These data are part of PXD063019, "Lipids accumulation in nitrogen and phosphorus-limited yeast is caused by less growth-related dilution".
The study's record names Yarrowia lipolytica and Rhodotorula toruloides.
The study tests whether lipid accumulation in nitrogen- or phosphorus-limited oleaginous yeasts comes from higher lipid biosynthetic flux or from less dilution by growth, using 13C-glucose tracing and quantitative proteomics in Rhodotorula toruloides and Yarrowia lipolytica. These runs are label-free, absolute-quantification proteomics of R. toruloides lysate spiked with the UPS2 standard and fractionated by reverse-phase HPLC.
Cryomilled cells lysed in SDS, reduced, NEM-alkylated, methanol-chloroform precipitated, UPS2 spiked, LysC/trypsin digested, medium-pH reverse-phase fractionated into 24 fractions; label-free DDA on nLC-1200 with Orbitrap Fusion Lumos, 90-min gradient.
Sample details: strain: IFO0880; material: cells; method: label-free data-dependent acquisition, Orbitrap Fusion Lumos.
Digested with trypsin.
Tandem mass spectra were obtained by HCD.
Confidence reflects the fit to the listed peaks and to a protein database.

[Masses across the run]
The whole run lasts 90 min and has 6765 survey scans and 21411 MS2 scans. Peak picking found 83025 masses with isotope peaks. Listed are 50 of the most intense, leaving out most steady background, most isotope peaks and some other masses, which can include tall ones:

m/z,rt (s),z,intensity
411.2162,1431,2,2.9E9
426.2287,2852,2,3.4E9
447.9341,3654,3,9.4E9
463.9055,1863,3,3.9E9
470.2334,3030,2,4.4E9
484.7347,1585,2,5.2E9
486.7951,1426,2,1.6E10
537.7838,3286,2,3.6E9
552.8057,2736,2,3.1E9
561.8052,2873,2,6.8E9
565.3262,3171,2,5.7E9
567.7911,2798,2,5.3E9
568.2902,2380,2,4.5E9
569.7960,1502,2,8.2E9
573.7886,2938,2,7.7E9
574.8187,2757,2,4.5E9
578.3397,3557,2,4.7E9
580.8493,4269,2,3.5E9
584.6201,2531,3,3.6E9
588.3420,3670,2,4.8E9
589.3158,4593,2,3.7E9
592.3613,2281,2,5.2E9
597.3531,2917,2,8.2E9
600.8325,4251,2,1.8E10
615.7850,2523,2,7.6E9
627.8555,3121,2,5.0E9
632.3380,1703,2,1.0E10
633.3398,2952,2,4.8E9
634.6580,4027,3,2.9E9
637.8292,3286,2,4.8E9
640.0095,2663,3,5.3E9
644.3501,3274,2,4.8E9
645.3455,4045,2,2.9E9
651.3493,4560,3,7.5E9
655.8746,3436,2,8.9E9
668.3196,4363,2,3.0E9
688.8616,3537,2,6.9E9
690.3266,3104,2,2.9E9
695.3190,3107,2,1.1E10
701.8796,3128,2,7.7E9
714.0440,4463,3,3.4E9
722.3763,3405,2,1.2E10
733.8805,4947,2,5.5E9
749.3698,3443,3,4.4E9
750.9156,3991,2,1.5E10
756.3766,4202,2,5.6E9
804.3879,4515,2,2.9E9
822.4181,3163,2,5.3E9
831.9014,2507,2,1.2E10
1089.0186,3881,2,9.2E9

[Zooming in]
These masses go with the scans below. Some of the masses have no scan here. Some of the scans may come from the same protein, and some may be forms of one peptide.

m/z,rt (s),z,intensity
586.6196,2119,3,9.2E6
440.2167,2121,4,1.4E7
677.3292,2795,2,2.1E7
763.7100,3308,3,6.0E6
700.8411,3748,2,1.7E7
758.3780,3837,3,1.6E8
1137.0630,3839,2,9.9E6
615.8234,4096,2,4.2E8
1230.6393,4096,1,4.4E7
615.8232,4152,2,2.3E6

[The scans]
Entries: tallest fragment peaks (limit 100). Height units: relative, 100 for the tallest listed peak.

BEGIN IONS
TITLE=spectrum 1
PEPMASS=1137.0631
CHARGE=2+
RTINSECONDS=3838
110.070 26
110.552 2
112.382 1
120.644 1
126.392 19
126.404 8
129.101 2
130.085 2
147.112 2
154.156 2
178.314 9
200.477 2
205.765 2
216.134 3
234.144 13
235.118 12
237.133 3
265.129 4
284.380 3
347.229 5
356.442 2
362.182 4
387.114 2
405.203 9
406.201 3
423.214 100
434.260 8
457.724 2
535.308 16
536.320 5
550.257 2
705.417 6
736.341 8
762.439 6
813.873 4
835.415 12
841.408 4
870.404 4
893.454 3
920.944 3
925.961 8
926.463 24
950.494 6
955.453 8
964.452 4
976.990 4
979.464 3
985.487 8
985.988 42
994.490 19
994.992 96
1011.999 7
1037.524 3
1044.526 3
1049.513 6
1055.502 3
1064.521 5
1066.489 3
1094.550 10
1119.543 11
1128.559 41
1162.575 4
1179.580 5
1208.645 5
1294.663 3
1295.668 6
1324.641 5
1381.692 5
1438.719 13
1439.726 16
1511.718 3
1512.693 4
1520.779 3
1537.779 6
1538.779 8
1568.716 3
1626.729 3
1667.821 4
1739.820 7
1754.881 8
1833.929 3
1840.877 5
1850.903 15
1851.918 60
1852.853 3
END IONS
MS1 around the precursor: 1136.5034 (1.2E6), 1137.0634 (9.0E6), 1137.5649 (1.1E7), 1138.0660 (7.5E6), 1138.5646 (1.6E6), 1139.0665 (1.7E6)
Top candidate: WVHPSEVGSSLGSGMGGITSISK
ID confidence: 0.99
Protein: Fatty acid synthase subunit alpha (FGENESH: predicted gene_1.360, A0A0K3C4G6)
Marked peaks:
ion	m/z
imm(H)	110.070
y1-H2O	129.101
y1-NH3	130.085
y1	147.112
y2-H2O	216.134
y2	234.144
internal-HP	235.118
internal-VH	237.133
y3	347.229
b3-H2O	405.203
b3	423.214
y4	434.260
y5	535.308
y7	705.417
b6	736.341
y8	762.439
b7	835.415
y20²⁺	925.961
y10	950.494
b9	979.464
y21-H2O²⁺	985.487
y21-NH3²⁺	985.988
y21²⁺	994.490
y11	1037.524
b10	1066.489
y12	1094.550
prec-NH3²⁺	1128.559
b11	1179.580
y14	1294.663
y15	1381.692
y16	1438.719
y16 13C	1439.726
y17-NH3	1520.779
y17	1537.779
y17 13C	1538.779
b16	1568.716
y20	1850.903

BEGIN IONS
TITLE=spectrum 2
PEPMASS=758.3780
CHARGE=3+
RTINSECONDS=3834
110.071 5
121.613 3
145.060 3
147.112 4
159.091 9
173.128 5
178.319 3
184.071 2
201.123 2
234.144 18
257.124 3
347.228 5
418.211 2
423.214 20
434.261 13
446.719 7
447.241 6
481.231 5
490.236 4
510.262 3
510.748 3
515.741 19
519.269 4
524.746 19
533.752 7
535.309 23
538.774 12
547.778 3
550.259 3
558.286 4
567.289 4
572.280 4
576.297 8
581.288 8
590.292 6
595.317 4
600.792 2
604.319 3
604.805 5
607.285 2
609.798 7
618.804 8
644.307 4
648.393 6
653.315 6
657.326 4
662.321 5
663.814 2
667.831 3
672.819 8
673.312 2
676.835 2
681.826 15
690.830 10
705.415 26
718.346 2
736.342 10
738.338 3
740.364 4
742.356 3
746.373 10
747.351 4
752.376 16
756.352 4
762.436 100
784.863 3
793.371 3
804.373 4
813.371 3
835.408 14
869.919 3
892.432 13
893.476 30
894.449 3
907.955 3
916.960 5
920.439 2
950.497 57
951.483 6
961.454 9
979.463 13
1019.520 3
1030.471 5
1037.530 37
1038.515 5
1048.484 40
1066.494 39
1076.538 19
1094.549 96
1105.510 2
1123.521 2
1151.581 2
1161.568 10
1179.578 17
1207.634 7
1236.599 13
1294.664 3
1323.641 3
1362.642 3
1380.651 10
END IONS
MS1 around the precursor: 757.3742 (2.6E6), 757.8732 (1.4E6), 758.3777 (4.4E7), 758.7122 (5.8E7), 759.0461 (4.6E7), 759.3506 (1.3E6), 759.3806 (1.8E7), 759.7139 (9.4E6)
The same neutral mass as scan 1, in a different charge state and at about the same time. Shared peaks include scan 1's y4, y5, y7, y8, y10, y11, y12 and y14.
Top candidate: WVHPSEVGSSLGSGMGGITSISK
ID confidence: 0.99
Protein: Fatty acid synthase subunit alpha (FGENESH: predicted gene_1.360, A0A0K3C4G6)
Marked peaks:
ion	m/z
imm(H)	110.071
internal-GS	145.060
y1	147.112
imm(W)	159.091
internal-SL-CO	173.128
internal-SL	201.123
y2	234.144
y3	347.228
b7²⁺	418.211
b3	423.214
y4	434.261
b8²⁺	446.719
y9²⁺	447.241
b9-H2O²⁺	481.231
b9²⁺	490.236
y11-H2O²⁺	510.262
y11²⁺	519.269
b10-H2O²⁺	524.746
b10²⁺	533.752
y5	535.309
y12-H2O²⁺	538.774
y12²⁺	547.778
b11-H2O²⁺	581.288
b11²⁺	590.292
y13-H2O²⁺	595.317
y13²⁺	604.319
b12-H2O²⁺	609.798
b12²⁺	618.804
y6	648.393
b13-H2O²⁺	653.315
b13²⁺	662.321
b14-H2O²⁺	681.826
b14²⁺	690.830
y7	705.415
b6	736.342
b15-H2O²⁺	747.351
prec-H2O³⁺	752.376
b15²⁺	756.352
y8	762.436
b16²⁺	784.863
b17-H2O²⁺	804.373
b17²⁺	813.371
b7	835.408
b18²⁺	869.919
b8	892.432
y9	893.476
y20-H2O²⁺	916.960
b19²⁺	920.439
y10	950.497
b9-H2O	961.454
b9	979.463
y11-H2O	1019.520
y11	1037.530
b10-H2O	1048.484
b10	1066.494
y12-H2O	1076.538
y12	1094.549
a11	1151.581
b11-H2O	1161.568
b11	1179.578
y13	1207.634
b12	1236.599
y14	1294.664
b13	1323.641
b14-H2O	1362.642
b14	1380.651

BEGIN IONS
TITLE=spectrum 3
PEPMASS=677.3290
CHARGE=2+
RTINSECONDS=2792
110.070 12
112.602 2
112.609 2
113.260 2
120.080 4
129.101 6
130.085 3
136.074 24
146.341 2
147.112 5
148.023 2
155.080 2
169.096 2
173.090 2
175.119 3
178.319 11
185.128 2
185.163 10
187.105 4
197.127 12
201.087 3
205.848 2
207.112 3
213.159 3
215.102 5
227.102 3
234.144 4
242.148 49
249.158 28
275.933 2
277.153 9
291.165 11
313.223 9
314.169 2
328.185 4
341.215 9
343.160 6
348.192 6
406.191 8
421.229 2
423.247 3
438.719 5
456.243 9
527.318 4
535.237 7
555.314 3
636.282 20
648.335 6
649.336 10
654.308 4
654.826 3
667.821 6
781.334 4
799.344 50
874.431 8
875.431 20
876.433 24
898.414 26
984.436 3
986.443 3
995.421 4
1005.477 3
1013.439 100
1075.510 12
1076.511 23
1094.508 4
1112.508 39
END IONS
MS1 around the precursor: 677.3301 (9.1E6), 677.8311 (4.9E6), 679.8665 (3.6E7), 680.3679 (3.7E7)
Top candidate: GALVDVYTEDGSK
ID confidence: 0.99
Protein: Fatty acid synthase subunit alpha (FGENESH: predicted gene_1.360, A0A0K3C4G6)
Marked peaks:
ion	m/z
y1-H2O	129.101
y1-NH3	130.085
imm(Y)	136.074
y1	147.112
internal-AL	185.128
internal-LV-CO	185.163
internal-VD-CO	187.105
internal-LV	213.159
internal-VD	215.102
y2	234.144
b3	242.148
y3	291.165
a4	313.223
internal-VDV	314.169
internal-LVD	328.185
b4	341.215
y4	406.191
b5	456.243
a6	527.318
y5	535.237
b6	555.314
y6	636.282
y7-H2O	781.334
y7	799.344
y8	898.414
y9-H2O	995.421
y9	1013.439
y10-H2O	1094.508
y10	1112.508

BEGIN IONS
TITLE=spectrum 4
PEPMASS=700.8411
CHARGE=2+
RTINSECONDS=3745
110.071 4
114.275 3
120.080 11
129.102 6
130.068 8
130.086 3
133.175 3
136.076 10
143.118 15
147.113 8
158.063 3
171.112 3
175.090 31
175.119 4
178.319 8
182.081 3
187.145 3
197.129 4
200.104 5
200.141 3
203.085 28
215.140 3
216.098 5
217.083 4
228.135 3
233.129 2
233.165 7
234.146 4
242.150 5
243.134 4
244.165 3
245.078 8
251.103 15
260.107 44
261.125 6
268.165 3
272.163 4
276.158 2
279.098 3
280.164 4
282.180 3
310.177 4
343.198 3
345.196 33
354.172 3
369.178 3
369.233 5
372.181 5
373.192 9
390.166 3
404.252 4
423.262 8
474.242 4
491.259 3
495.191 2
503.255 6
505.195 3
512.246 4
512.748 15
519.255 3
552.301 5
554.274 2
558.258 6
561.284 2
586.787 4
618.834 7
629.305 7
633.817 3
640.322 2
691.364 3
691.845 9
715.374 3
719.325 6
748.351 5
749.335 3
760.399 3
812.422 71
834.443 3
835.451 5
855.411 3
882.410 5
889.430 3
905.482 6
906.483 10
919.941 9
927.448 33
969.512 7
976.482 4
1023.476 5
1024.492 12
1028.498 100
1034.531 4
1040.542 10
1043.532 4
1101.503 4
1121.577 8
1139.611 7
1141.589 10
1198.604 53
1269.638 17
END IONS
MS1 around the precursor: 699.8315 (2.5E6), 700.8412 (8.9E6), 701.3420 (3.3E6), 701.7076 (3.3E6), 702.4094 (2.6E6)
Top candidate: MAGITDPYELYK
ID confidence: 0.99
Protein: Fatty acid synthase subunit alpha (FGENESH: predicted gene_1.360, A0A0K3C4G6)
Marked peaks:
ion	m/z
y1-H2O	129.102
y1-NH3	130.086
imm(Y)	136.076
internal-GI-CO	143.118
y1	147.113
internal-GI	171.112
a2	175.090
internal-IT-CO	187.145
internal-IT-H2O	197.129
b2	203.085
internal-IT	215.140
internal-TD	217.083
internal-PY-CO	233.129
internal-AGI	242.150
internal-EL	243.134
b3	260.107
internal-PY	261.125
internal-GIT	272.163
y2	310.177
internal-AGIT	343.198
a4	345.196
b4	373.192
internal-PYE	390.166
y3	423.262
b5	474.242
internal-PYEL	503.255
internal-DPYE	505.195
y4	552.301
prec-H2O²⁺	691.845
y5	715.374
y6	812.422
y7	927.448
y8	1028.498
y9	1141.589
y10	1198.604
y11	1269.638

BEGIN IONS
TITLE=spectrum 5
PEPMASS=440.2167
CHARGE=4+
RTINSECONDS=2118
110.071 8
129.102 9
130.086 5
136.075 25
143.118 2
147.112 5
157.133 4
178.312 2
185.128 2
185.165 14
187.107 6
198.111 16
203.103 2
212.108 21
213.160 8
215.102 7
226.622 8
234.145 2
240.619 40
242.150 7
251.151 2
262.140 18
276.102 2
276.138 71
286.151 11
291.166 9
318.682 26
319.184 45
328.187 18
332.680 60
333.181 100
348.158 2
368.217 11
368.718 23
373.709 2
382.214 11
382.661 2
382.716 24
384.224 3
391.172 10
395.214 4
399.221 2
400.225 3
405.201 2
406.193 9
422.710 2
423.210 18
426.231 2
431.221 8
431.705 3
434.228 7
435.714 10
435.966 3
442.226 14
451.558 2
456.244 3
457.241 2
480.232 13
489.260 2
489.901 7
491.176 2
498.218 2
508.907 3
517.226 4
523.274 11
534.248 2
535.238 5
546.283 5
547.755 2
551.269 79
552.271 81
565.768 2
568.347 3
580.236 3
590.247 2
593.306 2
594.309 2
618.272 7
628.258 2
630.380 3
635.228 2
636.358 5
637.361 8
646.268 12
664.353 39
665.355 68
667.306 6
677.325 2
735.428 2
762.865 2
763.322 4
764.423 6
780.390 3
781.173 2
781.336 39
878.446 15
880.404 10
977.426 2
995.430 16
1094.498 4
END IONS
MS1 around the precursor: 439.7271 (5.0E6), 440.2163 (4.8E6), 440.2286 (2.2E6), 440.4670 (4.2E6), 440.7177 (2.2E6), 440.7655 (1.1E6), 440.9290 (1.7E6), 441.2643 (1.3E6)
Against scan 3, the neutral mass is about 404.19 Da heavier. Shared peaks include scan 3's y1, y2, y3, y4 and y5.
Top candidate: REHGALVDVYT[Dehydrated]EDGSK
ID confidence: 0.85
Protein: Fatty acid synthase subunit alpha (FGENESH: predicted gene_1.360, A0A0K3C4G6)
Marked peaks:
ion	m/z
imm(H)	110.071
y1-H2O	129.102
y1-NH3	130.086
imm(Y)	136.075
y1	147.112
internal-AL-CO	157.133
internal-AL	185.128
internal-LV-CO	185.165
internal-VD-CO	187.107
b3-H2O²⁺	203.103
b3²⁺	212.108
internal-LV	213.160
internal-VD	215.102
y2	234.145
b4²⁺	240.619
internal-GAL	242.150
b5²⁺	276.138
b2	286.151
y3	291.166
internal-LVD	328.187
b6²⁺	332.680
b7²⁺	382.214
y7-NH3²⁺	382.661
y7²⁺	391.172
a3	395.214
internal-ALVD	399.221
b3-H2O	405.201
y4	406.193
b3	423.210
y8-H2O²⁺	431.705
prec-H2O⁴⁺	435.714
prec-H2O⁴⁺ 13C	435.966
b12³⁺	451.558
b4	480.232
b9²⁺	489.260
b13³⁺	489.901
internal-YT[Dehydrated]ED	491.176
y9²⁺	498.218
b14³⁺	508.907
y5-H2O	517.226
a5	523.274
y5	535.238
y10²⁺	547.755
b5	551.269
y6	618.272
a6	636.358
b6	664.353
y7-H2O	763.322
y7	781.336
b8	878.446
y8	880.404
y9-H2O	977.426
y9	995.430
y10	1094.498

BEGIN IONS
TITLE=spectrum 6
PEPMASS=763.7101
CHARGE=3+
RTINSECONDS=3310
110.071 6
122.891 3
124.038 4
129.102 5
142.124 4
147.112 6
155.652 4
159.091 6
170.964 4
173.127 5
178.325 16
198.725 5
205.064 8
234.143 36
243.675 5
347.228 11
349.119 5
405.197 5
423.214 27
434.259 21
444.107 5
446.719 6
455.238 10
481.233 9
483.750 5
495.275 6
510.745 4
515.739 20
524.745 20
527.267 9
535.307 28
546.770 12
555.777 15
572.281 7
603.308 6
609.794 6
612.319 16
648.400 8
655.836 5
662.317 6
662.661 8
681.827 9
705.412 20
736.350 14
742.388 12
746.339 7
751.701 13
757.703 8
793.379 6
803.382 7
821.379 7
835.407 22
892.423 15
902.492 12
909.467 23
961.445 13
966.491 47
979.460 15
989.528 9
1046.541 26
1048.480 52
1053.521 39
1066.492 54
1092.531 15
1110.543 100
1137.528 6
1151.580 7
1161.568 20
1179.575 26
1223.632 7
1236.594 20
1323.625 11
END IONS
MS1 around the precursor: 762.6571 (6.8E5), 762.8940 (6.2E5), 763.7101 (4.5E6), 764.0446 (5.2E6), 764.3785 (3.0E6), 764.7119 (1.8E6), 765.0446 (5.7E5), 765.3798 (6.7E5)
Against scan 2, this peptide measures about 16.00 Da heavier. Recurring here: scan 2's b13²⁺, y1, y2, y3, y4, y5, y6 and y7. Shifted by that mass, divided by the ion's charge: that scan's b17²⁺ to 821.379, y9 to 909.467, y9²⁺ to 455.238, y10 to 966.491, y11 to 1053.521.
Top candidate: WVHPSEVGSSLGSGM[Oxidation]GGITSISK
ID confidence: 0.98
Protein: Fatty acid synthase subunit alpha (FGENESH: predicted gene_1.360, A0A0K3C4G6)
Marked peaks:
ion	m/z
imm(H)	110.071
y1-H2O	129.102
y1	147.112
imm(W)	159.091
internal-GM[Oxidation]	205.064
y2	234.143
y3	347.228
internal-GSGM[Oxidation]	349.119
b3-H2O	405.197
b3	423.214
y4	434.259
b8²⁺	446.719
y9²⁺	455.238
b9-H2O²⁺	481.233
y10²⁺	483.750
b10-H2O²⁺	524.745
y11²⁺	527.267
y5	535.307
y12-H2O²⁺	546.770
y12²⁺	555.777
y13-H2O²⁺	603.308
b12-H2O²⁺	609.794
y13²⁺	612.319
y6	648.400
y14²⁺	655.836
b13²⁺	662.317
b14-H2O²⁺	681.827
y7	705.412
b6	736.350
prec-H2O³⁺	757.703
b17²⁺	821.379
b7	835.407
b8	892.423
y10-CH4SO	902.492
y9	909.467
b9-H2O	961.445
y10	966.491
b9	979.460
y11-CH4SO	989.528
y12-CH4SO	1046.541
b10-H2O	1048.480
y11	1053.521
b10	1066.492
y12-H2O	1092.531
y12	1110.543
a11	1151.580
b11-H2O	1161.568
b11	1179.575
y13	1223.632
b12	1236.594
b13	1323.625

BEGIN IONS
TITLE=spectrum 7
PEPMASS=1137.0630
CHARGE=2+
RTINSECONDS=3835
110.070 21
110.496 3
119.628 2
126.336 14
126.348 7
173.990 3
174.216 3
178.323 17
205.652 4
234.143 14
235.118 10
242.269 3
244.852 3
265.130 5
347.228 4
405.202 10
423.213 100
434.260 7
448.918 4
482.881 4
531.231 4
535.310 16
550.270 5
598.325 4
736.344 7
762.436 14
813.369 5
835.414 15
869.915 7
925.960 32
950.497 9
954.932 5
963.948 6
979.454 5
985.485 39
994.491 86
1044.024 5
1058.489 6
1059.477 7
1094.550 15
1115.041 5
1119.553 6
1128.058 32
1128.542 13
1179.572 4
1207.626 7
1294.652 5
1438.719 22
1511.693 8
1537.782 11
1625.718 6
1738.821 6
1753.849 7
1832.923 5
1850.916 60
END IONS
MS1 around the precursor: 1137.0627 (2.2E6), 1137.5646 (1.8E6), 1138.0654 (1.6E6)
The same precursor as scan 1 and at about the same time. Shared peaks include scan 1's y10, y12, y14, y16, y17, y20, y20²⁺ and y21²⁺.
Top candidate: WVHPSEVGSSLGSGMGGITSISK
ID confidence: 0.99
Protein: Fatty acid synthase subunit alpha (FGENESH: predicted gene_1.360, A0A0K3C4G6)
Marked peaks:
ion	m/z
imm(H)	110.070
y2	234.143
internal-HP	235.118
y3	347.228
b3-H2O	405.202
b3	423.213
y4	434.260
y5	535.310
b6	736.344
y8	762.436
b17²⁺	813.369
b7	835.414
b18²⁺	869.915
y20²⁺	925.960
y10	950.497
b20²⁺	963.948
b9	979.454
y21-H2O²⁺	985.485
y21²⁺	994.491
y22²⁺	1044.024
y12	1094.550
prec-H2O²⁺	1128.058
prec-NH3²⁺	1128.542
b11	1179.572
y13	1207.626
y14	1294.652
y16	1438.719
b15	1511.693
y17	1537.782
b17	1625.718
b18	1738.821
y19	1753.849
y20-H2O	1832.923
y20	1850.916

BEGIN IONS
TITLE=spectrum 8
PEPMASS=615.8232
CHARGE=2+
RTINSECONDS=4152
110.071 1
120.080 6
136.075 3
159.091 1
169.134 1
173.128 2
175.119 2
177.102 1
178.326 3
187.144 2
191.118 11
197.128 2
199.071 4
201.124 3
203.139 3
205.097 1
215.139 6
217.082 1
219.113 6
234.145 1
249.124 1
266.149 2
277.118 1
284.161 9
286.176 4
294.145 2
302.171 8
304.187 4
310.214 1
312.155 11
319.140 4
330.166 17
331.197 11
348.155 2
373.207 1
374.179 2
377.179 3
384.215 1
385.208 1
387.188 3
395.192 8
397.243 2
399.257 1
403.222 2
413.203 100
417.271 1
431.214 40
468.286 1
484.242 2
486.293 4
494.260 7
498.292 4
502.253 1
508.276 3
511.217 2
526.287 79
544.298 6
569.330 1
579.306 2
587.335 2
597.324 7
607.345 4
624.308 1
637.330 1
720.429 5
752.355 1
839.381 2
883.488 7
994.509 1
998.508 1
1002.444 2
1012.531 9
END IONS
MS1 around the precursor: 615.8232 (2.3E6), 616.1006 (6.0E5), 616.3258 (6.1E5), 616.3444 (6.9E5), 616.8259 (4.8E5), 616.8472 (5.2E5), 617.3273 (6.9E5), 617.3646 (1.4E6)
Top candidate: AFEYLLYPSK
ID confidence: 0.99
Protein: Fatty acid synthase subunit alpha (FGENESH: predicted gene_1.360, A0A0K3C4G6)
Marked peaks:
ion	m/z
imm(F)	120.080
imm(Y)	136.075
a2	191.118
b2	219.113
y2	234.145
y3	331.197
b3	348.155
y4	494.260
b4	511.217
y5	607.345
b5	624.308
y6	720.429
y7	883.488
y8	1012.531

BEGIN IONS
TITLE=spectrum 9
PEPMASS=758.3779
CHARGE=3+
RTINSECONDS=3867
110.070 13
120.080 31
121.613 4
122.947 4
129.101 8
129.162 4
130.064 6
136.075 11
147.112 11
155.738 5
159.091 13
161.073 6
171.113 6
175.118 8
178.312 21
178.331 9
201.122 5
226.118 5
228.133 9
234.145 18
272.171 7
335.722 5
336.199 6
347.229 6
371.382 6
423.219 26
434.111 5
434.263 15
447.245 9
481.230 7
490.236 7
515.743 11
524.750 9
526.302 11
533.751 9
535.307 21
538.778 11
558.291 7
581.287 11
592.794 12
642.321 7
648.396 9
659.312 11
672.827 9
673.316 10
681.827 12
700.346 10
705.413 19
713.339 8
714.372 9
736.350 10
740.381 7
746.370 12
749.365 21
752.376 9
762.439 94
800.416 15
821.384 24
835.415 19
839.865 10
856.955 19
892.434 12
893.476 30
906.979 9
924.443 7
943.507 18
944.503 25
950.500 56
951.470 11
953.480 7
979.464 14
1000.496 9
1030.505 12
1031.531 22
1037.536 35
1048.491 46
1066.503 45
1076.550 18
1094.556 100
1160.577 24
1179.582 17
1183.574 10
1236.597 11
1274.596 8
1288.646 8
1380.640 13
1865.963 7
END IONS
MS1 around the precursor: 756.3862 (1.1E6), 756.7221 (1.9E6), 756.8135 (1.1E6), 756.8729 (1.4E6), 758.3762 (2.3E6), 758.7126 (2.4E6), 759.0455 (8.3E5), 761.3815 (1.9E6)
The same neutral mass as scan 1, in a different charge state and at about the same time. Recurring here: scan 1's y3, y4, y5, y7, y8, y10, y11 and y12.
Top candidate: WVHPSEVGSSLGSGMGGITSISK
ID confidence: 0.99
Protein: Fatty acid synthase subunit alpha (FGENESH: predicted gene_1.360, A0A0K3C4G6)
Marked peaks:
ion	m/z
imm(H)	110.070
y1-H2O	129.101
y1	147.112
imm(W)	159.091
internal-LG	171.113
internal-GGI	228.133
y2	234.145
y3	347.229
b3	423.219
y4	434.263
y9²⁺	447.245
b9-H2O²⁺	481.230
b9²⁺	490.236
b10-H2O²⁺	524.750
b10²⁺	533.751
y5	535.307
y12-H2O²⁺	538.778
b11-H2O²⁺	581.287
y6	648.396
b14-H2O²⁺	681.827
y7	705.413
b6	736.350
prec-H2O³⁺	752.376
y8	762.439
b7	835.415
b8	892.434
y9	893.476
y10	950.500
a9	951.470
b9	979.464
y11	1037.536
b10-H2O	1048.491
b10	1066.503
y12-H2O	1076.550
y12	1094.556
b11	1179.582
b12	1236.597
b14	1380.640

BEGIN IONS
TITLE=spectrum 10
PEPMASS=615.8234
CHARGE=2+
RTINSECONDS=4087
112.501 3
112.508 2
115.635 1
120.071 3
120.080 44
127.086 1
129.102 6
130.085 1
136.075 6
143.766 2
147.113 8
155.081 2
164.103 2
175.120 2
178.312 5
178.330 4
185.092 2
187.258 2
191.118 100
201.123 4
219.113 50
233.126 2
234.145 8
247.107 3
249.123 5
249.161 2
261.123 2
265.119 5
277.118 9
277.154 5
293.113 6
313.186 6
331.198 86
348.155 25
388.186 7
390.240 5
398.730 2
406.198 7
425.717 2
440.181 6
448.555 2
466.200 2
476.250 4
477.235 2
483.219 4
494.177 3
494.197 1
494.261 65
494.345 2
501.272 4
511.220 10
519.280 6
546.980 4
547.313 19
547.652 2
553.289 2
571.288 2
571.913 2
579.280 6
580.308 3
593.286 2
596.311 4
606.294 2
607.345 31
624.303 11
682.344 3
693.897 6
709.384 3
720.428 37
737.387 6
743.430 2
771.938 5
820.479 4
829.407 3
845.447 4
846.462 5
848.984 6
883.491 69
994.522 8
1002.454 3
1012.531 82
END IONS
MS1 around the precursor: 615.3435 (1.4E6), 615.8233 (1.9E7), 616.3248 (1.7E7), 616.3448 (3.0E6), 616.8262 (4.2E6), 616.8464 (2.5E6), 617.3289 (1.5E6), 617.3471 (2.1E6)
Same precursor as scan 8. Shared peaks include scan 8's b5, y2, y3, y4, y5, y6, y7 and y8.
Top candidate: AFEYLLYPSK
ID confidence: 0.99
Protein: Fatty acid synthase subunit alpha (FGENESH: predicted gene_1.360, A0A0K3C4G6)
Marked peaks:
ion	m/z
imm(F)	120.080
y1-H2O	129.102
y1-NH3	130.085
imm(Y)	136.075
y1	147.113
internal-PS	185.092
a2	191.118
b2	219.113
y2	234.145
internal-FE-CO	249.123
internal-YL-CO	249.161
internal-YP	261.123
internal-EY-CO	265.119
internal-FE	277.118
internal-YL	277.154
internal-EY	293.113
y3-H2O	313.186
y3	331.198
b3	348.155
internal-EYL-H2O	388.186
internal-YLL	390.240
internal-EYL	406.198
internal-FEY	440.181
y4-H2O	476.250
y4-NH3	477.235
y4	494.261
b4	511.220
internal-EYLL	519.280
y9²⁺	580.308
a5	596.311
b5-H2O	606.294
y5	607.345
b5	624.303
y6	720.428
b6	737.387
y7	883.491
y8-H2O	994.522
y8	1012.531

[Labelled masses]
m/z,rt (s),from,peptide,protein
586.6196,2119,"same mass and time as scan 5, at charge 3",REHGALVDVYT[Dehydrated]EDGSK,Fatty acid synthase subunit alpha (A0A0K3C4G6)
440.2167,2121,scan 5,REHGALVDVYT[Dehydrated]EDGSK,Fatty acid synthase subunit alpha (A0A0K3C4G6)
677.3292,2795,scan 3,GALVDVYTEDGSK,Fatty acid synthase subunit alpha (A0A0K3C4G6)
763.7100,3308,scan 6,WVHPSEVGSSLGSGM[Oxidation]GGITSISK,Fatty acid synthase subunit alpha (A0A0K3C4G6)
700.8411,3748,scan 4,MAGITDPYELYK,Fatty acid synthase subunit alpha (A0A0K3C4G6)
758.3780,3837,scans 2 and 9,WVHPSEVGSSLGSGMGGITSISK,Fatty acid synthase subunit alpha (A0A0K3C4G6)
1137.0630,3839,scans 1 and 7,WVHPSEVGSSLGSGMGGITSISK,Fatty acid synthase subunit alpha (A0A0K3C4G6)
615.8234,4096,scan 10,AFEYLLYPSK,Fatty acid synthase subunit alpha (A0A0K3C4G6)
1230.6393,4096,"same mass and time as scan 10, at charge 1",AFEYLLYPSK,Fatty acid synthase subunit alpha (A0A0K3C4G6)
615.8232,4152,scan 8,AFEYLLYPSK,Fatty acid synthase subunit alpha (A0A0K3C4G6)

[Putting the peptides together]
- Scans 1, 2, 3, 4, 5, 6, 7, 8, 9 and 10: 5 peptides of Fatty acid synthase subunit alpha (FGENESH: predicted gene_1.360, A0A0K3C4G6). These scans cover residues 2198-2213, 2276-2310 and 2670-2679 of its 2928 residues.